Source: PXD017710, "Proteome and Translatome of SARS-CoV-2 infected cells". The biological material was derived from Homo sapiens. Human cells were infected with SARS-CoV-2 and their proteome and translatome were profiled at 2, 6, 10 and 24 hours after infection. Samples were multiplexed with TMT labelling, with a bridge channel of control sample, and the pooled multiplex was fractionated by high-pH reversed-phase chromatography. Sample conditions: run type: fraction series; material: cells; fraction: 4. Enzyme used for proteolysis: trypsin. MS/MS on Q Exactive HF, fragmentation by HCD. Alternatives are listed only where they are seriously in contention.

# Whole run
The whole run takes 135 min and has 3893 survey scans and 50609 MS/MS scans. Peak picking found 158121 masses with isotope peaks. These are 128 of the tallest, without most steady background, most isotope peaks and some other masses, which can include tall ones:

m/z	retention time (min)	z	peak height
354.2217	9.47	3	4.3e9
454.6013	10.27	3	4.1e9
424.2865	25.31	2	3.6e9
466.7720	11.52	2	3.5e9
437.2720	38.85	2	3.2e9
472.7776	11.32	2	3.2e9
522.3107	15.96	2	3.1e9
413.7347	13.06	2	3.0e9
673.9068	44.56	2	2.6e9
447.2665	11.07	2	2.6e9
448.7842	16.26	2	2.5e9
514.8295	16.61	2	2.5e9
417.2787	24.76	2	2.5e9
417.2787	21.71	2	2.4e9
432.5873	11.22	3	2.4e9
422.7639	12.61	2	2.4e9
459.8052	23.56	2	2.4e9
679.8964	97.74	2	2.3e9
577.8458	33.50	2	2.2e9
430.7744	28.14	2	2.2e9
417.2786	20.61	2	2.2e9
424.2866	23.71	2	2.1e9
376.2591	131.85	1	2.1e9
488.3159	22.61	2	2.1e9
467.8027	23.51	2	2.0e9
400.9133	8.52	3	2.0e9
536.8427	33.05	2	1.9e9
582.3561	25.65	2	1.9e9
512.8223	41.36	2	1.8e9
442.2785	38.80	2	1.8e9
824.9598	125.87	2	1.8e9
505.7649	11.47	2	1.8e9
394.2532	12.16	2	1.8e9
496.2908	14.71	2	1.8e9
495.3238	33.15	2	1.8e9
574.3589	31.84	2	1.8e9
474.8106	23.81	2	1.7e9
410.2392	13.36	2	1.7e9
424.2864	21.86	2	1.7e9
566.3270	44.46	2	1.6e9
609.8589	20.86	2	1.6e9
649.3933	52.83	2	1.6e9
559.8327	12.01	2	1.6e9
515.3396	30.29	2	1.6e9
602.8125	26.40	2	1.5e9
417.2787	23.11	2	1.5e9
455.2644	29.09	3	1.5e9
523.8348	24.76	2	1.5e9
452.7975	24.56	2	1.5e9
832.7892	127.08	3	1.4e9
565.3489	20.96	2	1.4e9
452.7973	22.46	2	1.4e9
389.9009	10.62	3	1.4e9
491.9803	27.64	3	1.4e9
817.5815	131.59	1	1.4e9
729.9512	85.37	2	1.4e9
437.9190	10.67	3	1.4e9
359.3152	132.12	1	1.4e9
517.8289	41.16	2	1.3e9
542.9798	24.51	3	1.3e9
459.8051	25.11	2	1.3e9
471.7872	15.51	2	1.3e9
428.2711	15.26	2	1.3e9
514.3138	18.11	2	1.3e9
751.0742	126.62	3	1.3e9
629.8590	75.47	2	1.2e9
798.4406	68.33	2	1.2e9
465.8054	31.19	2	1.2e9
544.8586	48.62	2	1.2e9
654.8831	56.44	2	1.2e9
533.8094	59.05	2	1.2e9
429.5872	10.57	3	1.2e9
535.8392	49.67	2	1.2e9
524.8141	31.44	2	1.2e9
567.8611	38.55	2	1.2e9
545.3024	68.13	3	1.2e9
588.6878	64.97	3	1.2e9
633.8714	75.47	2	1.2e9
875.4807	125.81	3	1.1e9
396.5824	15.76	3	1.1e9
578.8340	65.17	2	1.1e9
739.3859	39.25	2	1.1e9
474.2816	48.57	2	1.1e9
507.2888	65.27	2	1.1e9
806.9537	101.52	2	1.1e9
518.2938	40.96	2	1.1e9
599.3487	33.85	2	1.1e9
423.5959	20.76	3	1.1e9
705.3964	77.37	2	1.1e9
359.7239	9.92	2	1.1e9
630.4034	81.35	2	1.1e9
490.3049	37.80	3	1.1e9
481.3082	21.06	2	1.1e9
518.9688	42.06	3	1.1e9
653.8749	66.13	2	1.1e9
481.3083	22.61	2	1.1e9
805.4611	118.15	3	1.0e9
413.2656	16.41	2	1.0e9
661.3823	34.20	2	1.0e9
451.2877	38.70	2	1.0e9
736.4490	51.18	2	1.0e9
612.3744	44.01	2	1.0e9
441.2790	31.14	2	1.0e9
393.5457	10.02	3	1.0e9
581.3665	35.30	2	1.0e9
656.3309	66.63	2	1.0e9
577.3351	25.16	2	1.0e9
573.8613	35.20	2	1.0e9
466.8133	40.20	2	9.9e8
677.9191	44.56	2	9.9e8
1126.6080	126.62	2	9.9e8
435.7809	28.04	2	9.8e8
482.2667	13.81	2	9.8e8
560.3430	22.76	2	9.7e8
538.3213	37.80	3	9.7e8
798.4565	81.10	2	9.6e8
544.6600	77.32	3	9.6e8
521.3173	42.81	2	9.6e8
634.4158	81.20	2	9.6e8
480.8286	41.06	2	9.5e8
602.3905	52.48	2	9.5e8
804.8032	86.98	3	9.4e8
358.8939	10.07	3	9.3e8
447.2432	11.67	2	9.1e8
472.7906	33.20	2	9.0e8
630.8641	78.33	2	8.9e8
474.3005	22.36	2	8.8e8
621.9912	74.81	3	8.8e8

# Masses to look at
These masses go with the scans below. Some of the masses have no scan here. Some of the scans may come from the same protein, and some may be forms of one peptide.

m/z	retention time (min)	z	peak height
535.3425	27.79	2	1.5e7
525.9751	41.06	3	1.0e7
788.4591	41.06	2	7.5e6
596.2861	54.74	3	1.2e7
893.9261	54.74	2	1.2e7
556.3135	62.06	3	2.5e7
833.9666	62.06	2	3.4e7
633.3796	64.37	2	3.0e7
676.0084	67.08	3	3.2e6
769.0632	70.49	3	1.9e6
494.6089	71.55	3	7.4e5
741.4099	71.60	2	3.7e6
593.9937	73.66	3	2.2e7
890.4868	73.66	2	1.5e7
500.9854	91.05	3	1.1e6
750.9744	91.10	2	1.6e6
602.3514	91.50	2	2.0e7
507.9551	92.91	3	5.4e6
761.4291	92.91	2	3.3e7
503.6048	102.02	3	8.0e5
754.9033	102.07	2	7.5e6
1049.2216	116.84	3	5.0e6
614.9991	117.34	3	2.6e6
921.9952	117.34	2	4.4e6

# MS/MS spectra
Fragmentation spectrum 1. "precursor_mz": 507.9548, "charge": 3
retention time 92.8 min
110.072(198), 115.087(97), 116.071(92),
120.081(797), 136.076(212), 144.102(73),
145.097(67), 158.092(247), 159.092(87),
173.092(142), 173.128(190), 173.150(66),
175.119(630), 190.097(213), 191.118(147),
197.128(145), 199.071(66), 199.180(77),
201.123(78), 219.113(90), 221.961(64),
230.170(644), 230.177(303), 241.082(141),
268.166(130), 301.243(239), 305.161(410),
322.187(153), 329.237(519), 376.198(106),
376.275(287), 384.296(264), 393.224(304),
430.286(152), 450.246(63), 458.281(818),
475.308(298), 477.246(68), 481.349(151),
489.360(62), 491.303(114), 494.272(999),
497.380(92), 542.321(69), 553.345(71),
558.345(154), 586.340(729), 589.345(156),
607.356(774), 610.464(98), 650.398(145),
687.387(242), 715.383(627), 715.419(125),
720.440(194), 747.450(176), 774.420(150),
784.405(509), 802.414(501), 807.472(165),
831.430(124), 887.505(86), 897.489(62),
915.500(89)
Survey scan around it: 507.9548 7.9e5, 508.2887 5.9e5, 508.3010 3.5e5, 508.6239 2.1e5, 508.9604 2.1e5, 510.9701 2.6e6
Rank 1: (+229.16)-VEQESLLTAFR (prob. 99%)
Protein: Ataxin-10 (ATXN10, Q9UBB4)
Peak labels: immonium F (120.081) | internal TA-CO (145.097) | y1-NH3 (158.092) | internal TA (173.092) | internal SL-CO (173.128) | y1 (175.119) | internal AF-CO (191.118) | internal SL (201.123) | internal AF (219.113) | whole tag (230.170) | a1 (301.243) | y2-NH3 (305.161) | y2 (322.187) | b1 (329.237) | y3-NH3 (376.198) | y3 (393.224) | a2 (430.286) | b2 (458.281) | y4-NH3 (477.246) | y4 (494.272) | a3 (558.345) | b3 (586.340) | y5-H2O (589.345) | y5 (607.356) | a4 (687.387) | b4 (715.383) | y6 (720.440) | a5 (774.420) | b5-H2O (784.405) | b5 (802.414) | y7 (807.472) | a6 (887.505) | b6-H2O (897.489) | b6 (915.500)

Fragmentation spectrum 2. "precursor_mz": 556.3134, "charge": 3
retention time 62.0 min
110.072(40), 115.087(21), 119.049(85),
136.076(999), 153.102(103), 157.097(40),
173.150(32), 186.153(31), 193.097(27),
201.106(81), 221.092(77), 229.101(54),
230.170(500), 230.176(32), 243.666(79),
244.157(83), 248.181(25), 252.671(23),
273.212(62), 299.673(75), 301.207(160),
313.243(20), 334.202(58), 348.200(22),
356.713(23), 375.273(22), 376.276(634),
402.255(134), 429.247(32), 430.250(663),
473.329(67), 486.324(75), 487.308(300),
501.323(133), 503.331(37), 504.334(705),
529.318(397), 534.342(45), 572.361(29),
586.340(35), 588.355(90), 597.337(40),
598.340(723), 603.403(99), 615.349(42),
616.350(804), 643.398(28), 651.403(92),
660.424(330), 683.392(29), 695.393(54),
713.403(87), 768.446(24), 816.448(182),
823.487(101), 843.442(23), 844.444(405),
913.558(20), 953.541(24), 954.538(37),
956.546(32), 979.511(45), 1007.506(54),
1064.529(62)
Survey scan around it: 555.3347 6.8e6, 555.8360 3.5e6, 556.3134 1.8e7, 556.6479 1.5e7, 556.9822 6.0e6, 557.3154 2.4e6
Rank 1: (+229.16)-AEVSPMYGVQK(+229.16) (prob. 99%)
Protein: Growth hormone-inducible transmembrane protein (GHITM, Q9H3K2)
Peak labels: immonium Y (136.076) | internal GV (157.097) | internal YG-CO (193.097) | internal PM-CO (201.106) | internal YG (221.092) | internal PM (229.101) | whole tag (230.170) | y2-NH3^2+ (244.157) | y2^2+ (252.671) | a1 (273.212) | b1 (301.207) | y1 (376.276) | a2 (402.255) | b2 (430.250) | y2-H2O (486.324) | y2-NH3 (487.308) | a3 (501.323) | y2 (504.334) | b3 (529.318) | a4 (588.355) | b4-H2O (598.340) | y3 (603.403) | b4 (616.350) | y4-NH3 (643.398) | y4 (660.424) | b5-H2O (695.393) | b5 (713.403) | a6 (816.448) | y5 (823.487) | b6 (844.444) | a7 (979.511) | b7 (1007.506) | b8 (1064.529)

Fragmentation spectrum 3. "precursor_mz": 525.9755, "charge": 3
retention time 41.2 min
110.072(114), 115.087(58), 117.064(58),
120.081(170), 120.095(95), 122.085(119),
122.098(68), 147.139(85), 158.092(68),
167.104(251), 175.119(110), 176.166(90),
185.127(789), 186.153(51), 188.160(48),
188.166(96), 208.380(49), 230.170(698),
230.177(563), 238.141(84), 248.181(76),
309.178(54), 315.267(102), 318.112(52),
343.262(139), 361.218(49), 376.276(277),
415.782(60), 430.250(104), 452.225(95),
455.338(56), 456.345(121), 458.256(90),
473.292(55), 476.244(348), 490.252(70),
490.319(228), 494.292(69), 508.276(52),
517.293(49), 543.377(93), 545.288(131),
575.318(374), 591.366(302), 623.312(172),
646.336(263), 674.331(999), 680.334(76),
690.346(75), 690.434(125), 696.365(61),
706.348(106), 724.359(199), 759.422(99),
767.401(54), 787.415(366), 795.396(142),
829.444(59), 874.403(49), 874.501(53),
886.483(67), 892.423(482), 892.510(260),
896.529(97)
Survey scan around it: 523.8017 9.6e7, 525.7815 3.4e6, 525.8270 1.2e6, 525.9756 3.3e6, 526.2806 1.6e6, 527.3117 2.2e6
Rank 1: (+229.16)-NGGSEIVVTNK(+229.16) (prob. 99%)
Protein: E3 ubiquitin-protein ligase NEDD4 (NEDD4, P46934)
Peak labels: whole tag (230.170) | y1 (376.276) | b3 (458.256) | y2-NH3 (473.292) | y2 (490.319) | a4 (517.293) | b4 (545.288) | y3 (591.366) | a5 (646.336) | b5 (674.331) | y4 (690.434) | a6 (759.422) | b6 (787.415) | b7 (886.483)

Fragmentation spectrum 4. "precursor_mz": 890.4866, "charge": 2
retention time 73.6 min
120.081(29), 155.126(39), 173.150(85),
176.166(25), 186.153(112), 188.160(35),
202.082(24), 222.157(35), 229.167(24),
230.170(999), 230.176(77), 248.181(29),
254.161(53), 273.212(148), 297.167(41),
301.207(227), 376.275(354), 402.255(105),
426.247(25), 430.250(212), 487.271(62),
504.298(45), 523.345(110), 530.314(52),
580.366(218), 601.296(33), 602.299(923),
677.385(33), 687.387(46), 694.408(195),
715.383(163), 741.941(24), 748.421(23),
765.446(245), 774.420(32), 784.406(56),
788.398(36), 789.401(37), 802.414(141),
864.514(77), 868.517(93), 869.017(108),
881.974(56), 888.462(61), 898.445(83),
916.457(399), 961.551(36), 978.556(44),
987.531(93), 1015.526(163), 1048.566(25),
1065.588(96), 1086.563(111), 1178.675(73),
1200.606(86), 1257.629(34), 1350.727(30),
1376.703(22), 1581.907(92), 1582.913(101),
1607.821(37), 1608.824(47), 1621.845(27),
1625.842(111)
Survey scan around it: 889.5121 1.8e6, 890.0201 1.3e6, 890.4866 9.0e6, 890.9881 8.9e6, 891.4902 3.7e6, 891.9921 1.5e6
Rank 1: (+229.16)-AEGDISNVANGFK(+229.16) (prob. 99%)
Protein: Ataxin-10 (ATXN10, Q9UBB4)
Peak labels: immonium F (120.081) | internal SN (202.082) | whole tag (230.170) | a1 (273.212) | b1 (301.207) | y1 (376.275) | a2 (402.255) | b2 (430.250) | b3 (487.271) | y2 (523.345) | y3 (580.366) | b4 (602.299) | y4-NH3 (677.385) | a5 (687.387) | y4 (694.408) | b5 (715.383) | y5-NH3 (748.421) | y5 (765.446) | a6 (774.420) | b6-H2O (784.406) | b6 (802.414) | y6 (864.514) | parent-NH3^2+ (881.974) | a7 (888.462) | b7-H2O (898.445) | b7 (916.457) | y7 (978.556) | a8 (987.531) | b8 (1015.526) | y8-NH3 (1048.566) | y8 (1065.588) | b9 (1086.563) | y9 (1178.675) | b10 (1200.606) | b11 (1257.629) | y11 (1350.727)

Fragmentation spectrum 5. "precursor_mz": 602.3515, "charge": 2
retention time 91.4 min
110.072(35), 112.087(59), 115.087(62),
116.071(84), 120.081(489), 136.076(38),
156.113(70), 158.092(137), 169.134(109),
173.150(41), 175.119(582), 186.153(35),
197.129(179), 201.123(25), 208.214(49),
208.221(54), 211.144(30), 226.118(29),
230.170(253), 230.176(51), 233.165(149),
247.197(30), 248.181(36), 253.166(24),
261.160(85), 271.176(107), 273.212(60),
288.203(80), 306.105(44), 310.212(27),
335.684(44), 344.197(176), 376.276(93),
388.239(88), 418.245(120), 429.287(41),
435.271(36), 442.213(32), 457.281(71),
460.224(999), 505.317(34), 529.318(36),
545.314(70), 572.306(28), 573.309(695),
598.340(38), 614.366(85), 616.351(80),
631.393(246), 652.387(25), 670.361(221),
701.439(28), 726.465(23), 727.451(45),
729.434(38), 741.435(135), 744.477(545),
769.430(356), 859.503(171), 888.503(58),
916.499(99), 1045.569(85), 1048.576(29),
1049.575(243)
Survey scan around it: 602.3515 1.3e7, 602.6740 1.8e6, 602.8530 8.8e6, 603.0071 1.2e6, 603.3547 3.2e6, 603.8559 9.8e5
Rank 1: (+229.16)-DDIPVFLR (prob. 99%)
Protein: Ataxin-10 (ATXN10, Q9UBB4)
Peak labels: immonium R-NH3 (112.087) | immonium F (120.081) | y1-NH3 (158.092) | internal PV-CO (169.134) | y1 (175.119) | internal PV (197.129) | internal IP (211.144) | whole tag (230.170) | internal FL-CO (233.165) | internal FL (261.160) | y2-NH3 (271.176) | y2 (288.203) | internal IPV (310.212) | internal PVF (344.197) | y3-NH3 (418.245) | y3 (435.271) | b2-H2O (442.213) | internal IPVF (457.281) | b2 (460.224) | a3 (545.314) | b3 (573.309) | y5-NH3 (614.366) | y5 (631.393) | b4 (670.361) | y6-NH3 (727.451) | a5 (741.435) | y6 (744.477) | b5 (769.430) | y7 (859.503) | a6 (888.503) | b6 (916.499)

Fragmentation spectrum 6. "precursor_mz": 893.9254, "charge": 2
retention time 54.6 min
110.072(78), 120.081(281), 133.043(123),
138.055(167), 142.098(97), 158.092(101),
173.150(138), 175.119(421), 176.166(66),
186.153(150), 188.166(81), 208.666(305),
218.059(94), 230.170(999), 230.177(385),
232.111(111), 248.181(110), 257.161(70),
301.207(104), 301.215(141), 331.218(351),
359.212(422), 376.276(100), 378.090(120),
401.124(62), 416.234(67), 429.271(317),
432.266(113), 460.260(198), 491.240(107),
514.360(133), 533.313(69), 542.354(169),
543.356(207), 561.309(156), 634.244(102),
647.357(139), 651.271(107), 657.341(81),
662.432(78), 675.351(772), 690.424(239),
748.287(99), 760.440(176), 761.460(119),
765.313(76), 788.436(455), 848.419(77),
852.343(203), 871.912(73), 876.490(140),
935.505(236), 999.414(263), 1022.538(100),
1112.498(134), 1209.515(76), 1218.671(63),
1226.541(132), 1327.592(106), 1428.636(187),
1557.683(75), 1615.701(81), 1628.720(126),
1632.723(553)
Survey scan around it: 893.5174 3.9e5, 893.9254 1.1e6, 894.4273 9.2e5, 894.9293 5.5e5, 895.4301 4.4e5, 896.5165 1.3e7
Rank 1: (+229.16)-ETTNIFSNC(+57.02)GC(+57.02)VR (prob. 99%)
Protein: Ataxin-10 (ATXN10, Q9UBB4)
Peak labels: immonium F (120.081) | immonium C(cam) (133.043) | y1-NH3 (158.092) | y1 (175.119) | internal C(+57.02)G (218.059) | whole tag (230.170) | y2-NH3 (257.161) | a1 (331.218) | b1 (359.212) | internal C(+57.02)GC(+57.02) (378.090) | a2 (432.266) | b2 (460.260) | y4 (491.240) | a3 (533.313) | b3 (561.309) | y5-NH3 (634.244) | a4 (647.357) | y5 (651.271) | b4-H2O (657.341) | b4 (675.351) | y6-NH3 (748.287) | a5 (760.440) | y6 (765.313) | b5 (788.436) | y7 (852.343) | b6 (935.505) | y8 (999.414) | b7 (1022.538) | y9 (1112.498) | y10-NH3 (1209.515) | y10 (1226.541) | y11 (1327.592) | y12 (1428.636)

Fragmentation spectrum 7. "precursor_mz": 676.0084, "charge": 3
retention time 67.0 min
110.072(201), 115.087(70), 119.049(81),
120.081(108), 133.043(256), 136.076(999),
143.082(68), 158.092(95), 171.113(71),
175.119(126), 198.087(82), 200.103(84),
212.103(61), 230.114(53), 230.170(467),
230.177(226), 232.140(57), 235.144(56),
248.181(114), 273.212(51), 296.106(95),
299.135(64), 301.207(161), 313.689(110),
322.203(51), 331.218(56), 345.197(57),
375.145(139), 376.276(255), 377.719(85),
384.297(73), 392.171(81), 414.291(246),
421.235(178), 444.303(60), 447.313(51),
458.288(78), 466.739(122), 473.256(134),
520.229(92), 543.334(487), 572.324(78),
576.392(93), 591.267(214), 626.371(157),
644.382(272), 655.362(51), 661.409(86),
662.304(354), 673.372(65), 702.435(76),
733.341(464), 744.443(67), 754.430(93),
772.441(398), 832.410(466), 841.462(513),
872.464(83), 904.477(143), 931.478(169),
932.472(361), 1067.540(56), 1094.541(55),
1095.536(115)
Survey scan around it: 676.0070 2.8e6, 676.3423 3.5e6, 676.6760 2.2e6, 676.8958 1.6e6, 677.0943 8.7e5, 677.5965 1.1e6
Rank 1: (+229.16)-AIETQC(+57.02)YVVAAAQC(+57.02)GR (prob. 99%)
Protein: Deaminated glutathione amidase (NIT1, Q86X76)
Peak labels: internal AA-CO (115.087) | immonium C(cam) (133.043) | immonium Y (136.076) | internal AA (143.082) | y1-NH3 (158.092) | internal VA (171.113) | y1 (175.119) | internal AQ (200.103) | internal TQ-H2O (212.103) | internal TQ (230.114) | whole tag (230.170) | y2 (232.140) | a1 (273.212) | b1 (301.207) | y3-NH3 (375.145) | y3 (392.171) | b2 (414.291) | y4 (520.229) | b3 (543.334) | y5 (591.267) | b4-H2O (626.371) | b4 (644.382) | y6 (662.304) | y7 (733.341) | a5 (744.443) | b5-H2O (754.430) | b5 (772.441) | y8 (832.410) | a6 (904.477) | y9 (931.478) | b6 (932.472) | a7 (1067.540) | y10 (1094.541) | b7 (1095.536)

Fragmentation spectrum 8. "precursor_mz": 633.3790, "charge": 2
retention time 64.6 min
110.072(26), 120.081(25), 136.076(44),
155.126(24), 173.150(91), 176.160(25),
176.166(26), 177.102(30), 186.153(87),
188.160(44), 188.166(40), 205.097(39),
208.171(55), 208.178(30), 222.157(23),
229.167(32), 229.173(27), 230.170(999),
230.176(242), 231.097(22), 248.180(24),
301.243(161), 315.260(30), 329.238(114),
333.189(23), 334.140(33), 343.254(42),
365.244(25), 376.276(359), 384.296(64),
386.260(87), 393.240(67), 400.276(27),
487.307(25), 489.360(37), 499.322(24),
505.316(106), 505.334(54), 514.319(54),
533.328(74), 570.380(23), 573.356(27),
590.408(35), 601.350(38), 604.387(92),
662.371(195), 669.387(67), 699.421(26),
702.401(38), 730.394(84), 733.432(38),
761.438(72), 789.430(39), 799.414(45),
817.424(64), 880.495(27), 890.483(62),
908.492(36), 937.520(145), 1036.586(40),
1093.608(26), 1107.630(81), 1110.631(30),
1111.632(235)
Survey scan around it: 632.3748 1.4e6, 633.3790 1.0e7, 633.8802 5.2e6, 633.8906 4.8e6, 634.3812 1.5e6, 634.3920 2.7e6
Rank 1: (+229.16)-VGFEVEK(+229.16) (prob. 99%)
Protein: Ataxin-10 (ATXN10, Q9UBB4)
Peak labels: immonium F (120.081) | whole tag (230.170) | a1 (301.243) | b1 (329.238) | internal GFE (334.140) | y1 (376.276) | b2 (386.260) | y2-H2O (487.307) | y2 (505.316) | a3 (505.334) | b3 (533.328) | y3 (604.387) | b4 (662.371) | y4 (733.432) | b5 (761.438) | y5 (880.495) | b6 (890.483) | y6 (937.520)

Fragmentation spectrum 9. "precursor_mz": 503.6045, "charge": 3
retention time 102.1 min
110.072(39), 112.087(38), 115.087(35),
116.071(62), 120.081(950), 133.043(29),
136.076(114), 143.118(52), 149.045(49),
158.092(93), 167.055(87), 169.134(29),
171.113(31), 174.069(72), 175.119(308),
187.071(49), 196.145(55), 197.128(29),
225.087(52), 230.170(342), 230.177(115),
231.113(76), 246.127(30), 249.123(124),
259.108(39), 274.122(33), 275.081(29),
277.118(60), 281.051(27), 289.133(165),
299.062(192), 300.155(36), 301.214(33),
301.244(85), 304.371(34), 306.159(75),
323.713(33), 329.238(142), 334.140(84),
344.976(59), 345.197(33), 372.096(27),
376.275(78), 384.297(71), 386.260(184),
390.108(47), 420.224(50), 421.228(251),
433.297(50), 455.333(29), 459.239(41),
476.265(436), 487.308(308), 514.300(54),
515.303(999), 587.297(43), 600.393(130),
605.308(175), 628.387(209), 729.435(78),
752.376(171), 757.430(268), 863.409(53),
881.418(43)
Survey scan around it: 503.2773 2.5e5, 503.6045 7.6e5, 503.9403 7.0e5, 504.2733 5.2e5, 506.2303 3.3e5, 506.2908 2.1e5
Rank 1: (+229.16)-VGEIEFEGLMR (prob. 99%)
Protein: Gamma-adducin (ADD3, Q9UEY8)
Peak labels: immonium R-NH3 (112.087) | immonium F (120.081) | internal GL-CO (143.118) | y1-NH3 (158.092) | internal GL (171.113) | y1 (175.119) | internal GE (187.071) | whole tag (230.170) | internal EF-CO (249.123) | internal EF-H2O (259.108) | internal EF (277.118) | y2-NH3 (289.133) | internal GEI (300.155) | a1 (301.244) | y2 (306.159) | b1 (329.238) | internal FEG (334.140) | b2 (386.260) | y4-NH3 (459.239) | y4 (476.265) | a3 (487.308) | b3 (515.303) | y5-H2O (587.297) | a4 (600.393) | y5 (605.308) | b4 (628.387) | a5 (729.435) | y6 (752.376) | b5 (757.430) | y7-H2O (863.409) | y7 (881.418)

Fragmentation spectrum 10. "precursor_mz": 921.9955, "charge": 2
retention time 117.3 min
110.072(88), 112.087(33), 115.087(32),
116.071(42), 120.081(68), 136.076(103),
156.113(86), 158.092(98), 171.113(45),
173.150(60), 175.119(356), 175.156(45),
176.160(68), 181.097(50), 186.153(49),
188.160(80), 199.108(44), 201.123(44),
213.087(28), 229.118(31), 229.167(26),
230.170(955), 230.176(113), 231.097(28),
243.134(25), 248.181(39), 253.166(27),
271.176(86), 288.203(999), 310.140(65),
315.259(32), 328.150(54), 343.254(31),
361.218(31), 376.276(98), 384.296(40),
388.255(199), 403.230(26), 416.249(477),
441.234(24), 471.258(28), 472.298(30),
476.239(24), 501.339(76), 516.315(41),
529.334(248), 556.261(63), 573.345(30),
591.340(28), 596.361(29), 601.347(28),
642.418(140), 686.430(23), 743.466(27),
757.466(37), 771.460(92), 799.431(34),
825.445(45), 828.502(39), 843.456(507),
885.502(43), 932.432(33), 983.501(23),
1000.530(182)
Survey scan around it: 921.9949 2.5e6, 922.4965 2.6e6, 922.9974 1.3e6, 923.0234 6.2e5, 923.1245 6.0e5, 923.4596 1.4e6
Rank 1: (+229.16)-WILENDPTELDLR (prob. 99%)
Protein: E3 ubiquitin-protein ligase NEDD4 (NEDD4, P46934)
Peak labels: immonium R-NH3 (112.087) | y1-NH3 (158.092) | internal PT-CO (171.113) | y1 (175.119) | internal PT-H2O (181.097) | internal PT (199.108) | internal LD-CO (201.123) | internal DP (213.087) | internal LD (229.118) | whole tag (230.170) | internal TE (231.097) | internal LE (243.134) | y2-NH3 (271.176) | y2 (288.203) | internal PTE-H2O (310.140) | internal PTE (328.150) | a1 (388.255) | y3 (403.230) | b1 (416.249) | internal PTEL (441.234) | a2 (501.339) | y4 (516.315) | b2 (529.334) | internal PTELD (556.261) | b3 (642.418) | a4 (743.466) | b4 (771.460) | y7-H2O (825.445) | y7 (843.456) | b5 (885.502) | b6-NH3 (983.501) | b6 (1000.530)

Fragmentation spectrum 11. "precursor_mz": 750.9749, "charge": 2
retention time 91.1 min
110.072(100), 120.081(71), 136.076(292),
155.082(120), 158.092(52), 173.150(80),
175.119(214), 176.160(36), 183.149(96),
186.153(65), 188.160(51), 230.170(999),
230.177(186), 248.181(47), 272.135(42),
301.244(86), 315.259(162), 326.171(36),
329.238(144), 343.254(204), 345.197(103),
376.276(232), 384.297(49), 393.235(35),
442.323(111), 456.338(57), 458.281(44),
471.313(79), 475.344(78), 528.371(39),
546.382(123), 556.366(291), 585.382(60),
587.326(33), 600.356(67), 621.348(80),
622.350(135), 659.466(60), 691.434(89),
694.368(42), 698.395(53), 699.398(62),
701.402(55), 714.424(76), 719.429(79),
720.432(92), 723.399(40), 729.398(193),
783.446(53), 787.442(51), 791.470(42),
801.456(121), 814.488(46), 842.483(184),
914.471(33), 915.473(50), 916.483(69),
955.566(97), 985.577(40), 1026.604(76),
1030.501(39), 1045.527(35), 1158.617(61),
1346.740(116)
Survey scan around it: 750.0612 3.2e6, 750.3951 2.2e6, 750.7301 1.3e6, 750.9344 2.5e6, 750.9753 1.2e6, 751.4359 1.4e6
Rank 1: (+229.16)-LQEELIAVK(+229.16) (prob. 99%)
Protein: Ecotropic viral integration site 5 protein homolog (EVI5, O60447)
Peak labels: whole tag (230.170) | a1 (315.259) | b1 (343.254) | y1 (376.276) | b2 (471.313) | y2 (475.344) | y3-H2O (528.371) | y3 (546.382) | b3 (600.356) | y4 (659.466) | a4 (701.402) | b4 (729.398) | a5 (814.488) | b5 (842.483) | b6 (955.566) | b7 (1026.604)
Probable second peptide in the scan: (+229.16)-LLEESIANLNR, charge 2, m/z 750.93; its peaks: y1 (175.119) | b2 (456.338) | b3 (585.382) | y5 (587.326) | b4 (714.424) | y7 (787.442) | b5 (801.456) | y8 (916.483) | b7 (985.577) | y9 (1045.527) | y10 (1158.617)

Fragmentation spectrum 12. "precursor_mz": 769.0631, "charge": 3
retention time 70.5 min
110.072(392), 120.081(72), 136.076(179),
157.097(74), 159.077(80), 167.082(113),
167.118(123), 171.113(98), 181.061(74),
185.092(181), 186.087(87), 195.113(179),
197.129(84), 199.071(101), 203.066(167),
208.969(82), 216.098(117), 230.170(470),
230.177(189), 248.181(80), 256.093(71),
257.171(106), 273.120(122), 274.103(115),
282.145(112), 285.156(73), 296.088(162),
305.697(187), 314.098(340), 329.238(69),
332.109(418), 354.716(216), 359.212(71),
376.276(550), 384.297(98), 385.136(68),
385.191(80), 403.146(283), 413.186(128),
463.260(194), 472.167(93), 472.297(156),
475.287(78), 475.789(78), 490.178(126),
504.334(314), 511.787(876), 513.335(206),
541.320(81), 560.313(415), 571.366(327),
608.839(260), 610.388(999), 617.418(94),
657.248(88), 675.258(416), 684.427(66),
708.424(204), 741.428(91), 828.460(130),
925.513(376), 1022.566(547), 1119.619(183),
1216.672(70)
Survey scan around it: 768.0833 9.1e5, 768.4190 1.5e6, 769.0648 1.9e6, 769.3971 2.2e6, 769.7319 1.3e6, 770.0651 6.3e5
Rank 1: (+42.01)-SSDASQGVITTPPPPSMPHK(+229.16) (prob. 99%)
Protein: Gamma-adducin (ADD3, Q9UEY8)
Peak labels: immonium H (110.072) | internal GV (157.097) | internal AS (159.077) | internal PS-H2O (167.082) | internal PP-CO (167.118) | internal PS (185.092) | internal QG (186.087) | internal PP (195.113) | b2-H2O (199.071) | internal SD (203.066) | internal SQ (216.098) | whole tag (230.170) | internal SDA-H2O (256.093) | y2^2+ (257.171) | internal SQG (273.120) | internal SDA (274.103) | internal PPS (282.145) | internal QGV (285.156) | y3^2+ (305.697) | b3-H2O (314.098) | b3 (332.109) | y1 (376.276) | b4-H2O (385.136) | b4 (403.146) | internal PPSM (413.186) | y6^2+ (463.260) | b5-H2O (472.167) | b5 (490.178) | y7^2+ (511.787) | y2 (513.335) | y8^2+ (560.313) | y9^2+ (608.839) | y3 (610.388) | b7-H2O (657.248) | b7 (675.258) | y4 (741.428) | y5 (828.460) | y6 (925.513) | y7 (1022.566) | y8 (1119.619) | y9 (1216.672)

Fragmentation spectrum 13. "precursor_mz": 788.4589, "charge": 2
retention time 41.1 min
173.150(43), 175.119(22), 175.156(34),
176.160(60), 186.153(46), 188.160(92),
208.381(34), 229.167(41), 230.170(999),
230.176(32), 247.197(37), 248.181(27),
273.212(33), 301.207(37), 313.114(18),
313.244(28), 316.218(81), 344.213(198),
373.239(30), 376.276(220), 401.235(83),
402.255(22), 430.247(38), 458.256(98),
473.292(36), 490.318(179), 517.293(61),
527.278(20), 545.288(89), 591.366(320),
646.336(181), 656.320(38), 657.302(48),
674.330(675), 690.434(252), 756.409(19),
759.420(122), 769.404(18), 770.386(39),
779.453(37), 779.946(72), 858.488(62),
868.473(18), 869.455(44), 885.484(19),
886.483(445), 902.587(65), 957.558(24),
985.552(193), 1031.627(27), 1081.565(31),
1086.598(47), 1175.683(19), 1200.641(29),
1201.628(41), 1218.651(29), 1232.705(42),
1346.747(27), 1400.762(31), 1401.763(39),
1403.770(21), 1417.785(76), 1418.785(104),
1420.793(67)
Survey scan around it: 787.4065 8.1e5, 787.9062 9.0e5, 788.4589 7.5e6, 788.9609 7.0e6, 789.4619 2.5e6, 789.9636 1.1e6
Same neutral mass as scan 3, in a different charge state and at about the same time. The peaks in common include scan 3's b3, b4, b5, b7, y1, y2, y3 and y4.
Rank 1: (+229.16)-NGGSEIVVTNK(+229.16) (prob. 99%)
Protein: E3 ubiquitin-protein ligase NEDD4 (NEDD4, P46934)
Peak labels: whole tag (230.170) | a1 (316.218) | b1 (344.213) | a2 (373.239) | y1 (376.276) | b2 (401.235) | b3 (458.256) | y2-NH3 (473.292) | y2 (490.318) | a4 (517.293) | b4-H2O (527.278) | b4 (545.288) | y3 (591.366) | a5 (646.336) | b5-H2O (656.320) | b5-NH3 (657.302) | b5 (674.330) | y4 (690.434) | b6-H2O (769.404) | b6-NH3 (770.386) | parent-H2O^2+ (779.453) | parent-NH3^2+ (779.946) | a7 (858.488) | b7-H2O (868.473) | b7-NH3 (869.455) | b7 (886.483) | y6 (902.587) | a8 (957.558) | b8 (985.552) | y7 (1031.627) | b9 (1086.598) | y9 (1175.683) | b10 (1200.641) | y10 (1232.705)

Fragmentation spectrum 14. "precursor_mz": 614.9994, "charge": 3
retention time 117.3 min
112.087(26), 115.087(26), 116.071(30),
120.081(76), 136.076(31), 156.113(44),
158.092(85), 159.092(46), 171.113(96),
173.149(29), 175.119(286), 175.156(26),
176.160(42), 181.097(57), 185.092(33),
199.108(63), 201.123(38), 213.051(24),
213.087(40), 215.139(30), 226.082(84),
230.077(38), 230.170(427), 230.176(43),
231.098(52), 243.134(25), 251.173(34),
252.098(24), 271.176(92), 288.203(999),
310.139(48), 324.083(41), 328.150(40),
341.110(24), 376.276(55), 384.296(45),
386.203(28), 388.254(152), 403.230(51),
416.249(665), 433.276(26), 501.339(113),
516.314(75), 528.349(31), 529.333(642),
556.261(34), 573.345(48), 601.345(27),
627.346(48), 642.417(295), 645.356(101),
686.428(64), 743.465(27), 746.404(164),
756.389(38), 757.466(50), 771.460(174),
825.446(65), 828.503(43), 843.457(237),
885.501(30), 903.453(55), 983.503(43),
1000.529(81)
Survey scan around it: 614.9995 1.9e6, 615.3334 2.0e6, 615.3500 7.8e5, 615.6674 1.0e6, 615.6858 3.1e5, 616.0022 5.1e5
The same neutral mass as scan 10, at another charge and at about the same time. Shared peaks include that scan's b4, b5, b6, y1, y2, y3, y4 and y7.
Rank 1: (+229.16)-WILENDPTELDLR (prob. 99%)
Protein: E3 ubiquitin-protein ligase NEDD4 (NEDD4, P46934)
Peak labels: immonium R-NH3 (112.087) | y1-NH3 (158.092) | immonium W (159.092) | internal PT-CO (171.113) | y1 (175.119) | internal PT-H2O (181.097) | internal DP-CO (185.092) | internal PT (199.108) | internal DP (213.087) | internal LE-CO (215.139) | internal ND (230.077) | whole tag (230.170) | internal TE (231.098) | internal LE (243.134) | y2-NH3 (271.176) | y2 (288.203) | internal PTE-H2O (310.139) | internal PTE (328.150) | y3-NH3 (386.203) | a1 (388.254) | y3 (403.230) | b1 (416.249) | a2 (501.339) | y4 (516.314) | b2 (529.333) | internal PTELD (556.261) | y5-H2O (627.346) | b3 (642.417) | y5 (645.356) | a4 (743.465) | y6 (746.404) | b4 (771.460) | y7-H2O (825.446) | y7 (843.457) | b5 (885.501) | b6-NH3 (983.503) | b6 (1000.529)

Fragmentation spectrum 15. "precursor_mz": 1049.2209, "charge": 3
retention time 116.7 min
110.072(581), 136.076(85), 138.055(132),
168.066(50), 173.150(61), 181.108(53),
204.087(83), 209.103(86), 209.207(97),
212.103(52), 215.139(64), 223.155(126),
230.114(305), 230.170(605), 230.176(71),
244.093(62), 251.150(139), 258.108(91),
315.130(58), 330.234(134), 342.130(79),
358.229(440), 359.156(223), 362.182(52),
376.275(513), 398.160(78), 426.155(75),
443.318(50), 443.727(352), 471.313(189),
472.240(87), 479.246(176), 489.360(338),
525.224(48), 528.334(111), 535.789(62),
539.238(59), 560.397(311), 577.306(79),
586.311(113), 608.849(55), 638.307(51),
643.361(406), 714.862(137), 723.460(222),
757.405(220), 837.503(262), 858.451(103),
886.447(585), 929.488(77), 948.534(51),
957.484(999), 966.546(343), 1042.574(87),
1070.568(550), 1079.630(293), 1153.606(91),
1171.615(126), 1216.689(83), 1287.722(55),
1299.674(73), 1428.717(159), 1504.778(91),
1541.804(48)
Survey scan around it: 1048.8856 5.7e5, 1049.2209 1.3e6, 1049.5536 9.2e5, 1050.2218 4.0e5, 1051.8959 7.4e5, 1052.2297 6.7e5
Rank 1: no confident match

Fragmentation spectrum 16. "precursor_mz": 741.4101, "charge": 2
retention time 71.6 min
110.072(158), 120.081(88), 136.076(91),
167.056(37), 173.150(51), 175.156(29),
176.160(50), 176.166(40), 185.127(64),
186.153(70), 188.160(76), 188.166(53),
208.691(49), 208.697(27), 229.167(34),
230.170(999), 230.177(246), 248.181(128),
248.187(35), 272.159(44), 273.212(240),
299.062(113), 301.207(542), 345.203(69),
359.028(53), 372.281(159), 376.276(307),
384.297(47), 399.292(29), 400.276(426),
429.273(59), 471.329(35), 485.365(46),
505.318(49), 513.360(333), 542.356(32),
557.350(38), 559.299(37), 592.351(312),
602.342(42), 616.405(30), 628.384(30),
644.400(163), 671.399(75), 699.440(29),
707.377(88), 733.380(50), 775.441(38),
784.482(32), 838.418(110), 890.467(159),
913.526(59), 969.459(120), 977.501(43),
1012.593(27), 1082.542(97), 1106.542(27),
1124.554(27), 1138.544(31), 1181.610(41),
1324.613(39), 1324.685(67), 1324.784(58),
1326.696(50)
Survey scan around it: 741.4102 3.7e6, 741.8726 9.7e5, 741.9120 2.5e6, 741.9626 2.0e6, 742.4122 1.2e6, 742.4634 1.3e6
Rank 1: (+229.16)-AVLMMDSEK(+229.16) (prob. 99%)
Protein: E3 ubiquitin-protein ligase NEDD4 (NEDD4, P46934)
Peak labels: whole tag (230.170) | a1 (273.212) | b1 (301.207) | a2 (372.281) | y1 (376.276) | b2 (400.276) | a3 (485.365) | y2 (505.318) | b3 (513.360) | y3 (592.351) | a4 (616.405) | b4 (644.400) | y4 (707.377) | b5 (775.441) | y5 (838.418) | b6 (890.467) | y6 (969.459) | b7 (977.501) | y7 (1082.542) | b8 (1106.542) | y8 (1181.610)

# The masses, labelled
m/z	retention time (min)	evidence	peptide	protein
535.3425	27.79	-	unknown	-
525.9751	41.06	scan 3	(+229.16)-NGGSEIVVTNK(+229.16)	NEDD4
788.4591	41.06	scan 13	(+229.16)-NGGSEIVVTNK(+229.16)	NEDD4
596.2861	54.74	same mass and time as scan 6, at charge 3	(+229.16)-ETTNIFSNC(+57.02)GC(+57.02)VR	ATXN10
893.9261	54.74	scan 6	(+229.16)-ETTNIFSNC(+57.02)GC(+57.02)VR	ATXN10
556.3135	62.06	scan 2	(+229.16)-AEVSPMYGVQK(+229.16)	GHITM
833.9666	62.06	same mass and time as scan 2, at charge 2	(+229.16)-AEVSPMYGVQK(+229.16)	GHITM
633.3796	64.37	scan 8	(+229.16)-VGFEVEK(+229.16)	ATXN10
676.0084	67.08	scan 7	(+229.16)-AIETQC(+57.02)YVVAAAQC(+57.02)GR	NIT1
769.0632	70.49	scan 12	(+42.01)-SSDASQGVITTPPPPSMPHK(+229.16)	ADD3
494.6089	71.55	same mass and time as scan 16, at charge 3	(+229.16)-AVLMMDSEK(+229.16)	NEDD4
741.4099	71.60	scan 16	(+229.16)-AVLMMDSEK(+229.16)	NEDD4
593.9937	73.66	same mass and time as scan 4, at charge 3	(+229.16)-AEGDISNVANGFK(+229.16)	ATXN10
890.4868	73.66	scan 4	(+229.16)-AEGDISNVANGFK(+229.16)	ATXN10
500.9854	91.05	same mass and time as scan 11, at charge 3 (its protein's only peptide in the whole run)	(+229.16)-LQEELIAVK(+229.16)	EVI5 (rests on one peptide)
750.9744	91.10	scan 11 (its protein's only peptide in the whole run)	(+229.16)-LQEELIAVK(+229.16)	EVI5 (rests on one peptide)
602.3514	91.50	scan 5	(+229.16)-DDIPVFLR	ATXN10
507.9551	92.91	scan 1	(+229.16)-VEQESLLTAFR	ATXN10
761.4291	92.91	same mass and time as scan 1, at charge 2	(+229.16)-VEQESLLTAFR	ATXN10
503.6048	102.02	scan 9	(+229.16)-VGEIEFEGLMR	ADD3
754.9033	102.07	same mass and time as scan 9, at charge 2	(+229.16)-VGEIEFEGLMR	ADD3
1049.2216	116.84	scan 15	unknown	-
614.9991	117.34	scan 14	(+229.16)-WILENDPTELDLR	NEDD4
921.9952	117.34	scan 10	(+229.16)-WILENDPTELDLR	NEDD4

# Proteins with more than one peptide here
- Scans 1, 4, 5, 6 and 8: 5 peptides of Ataxin-10 (ATXN10, Q9UBB4). These scans cover residues 123-133, 263-270, 346-371 and 453-459 of its 475 residues.
- Scans 3, 10, 13, 14 and 16: 3 peptides of E3 ubiquitin-protein ligase NEDD4 (NEDD4, P46934). These scans cover residues 1106-1118, 1136-1146 and 1230-1238 of its 1319 residues.
- Scans 9 and 12: 2 peptides of Gamma-adducin (ADD3, Q9UEY8). These scans cover residues 2-21 and 366-376 of its 706 residues.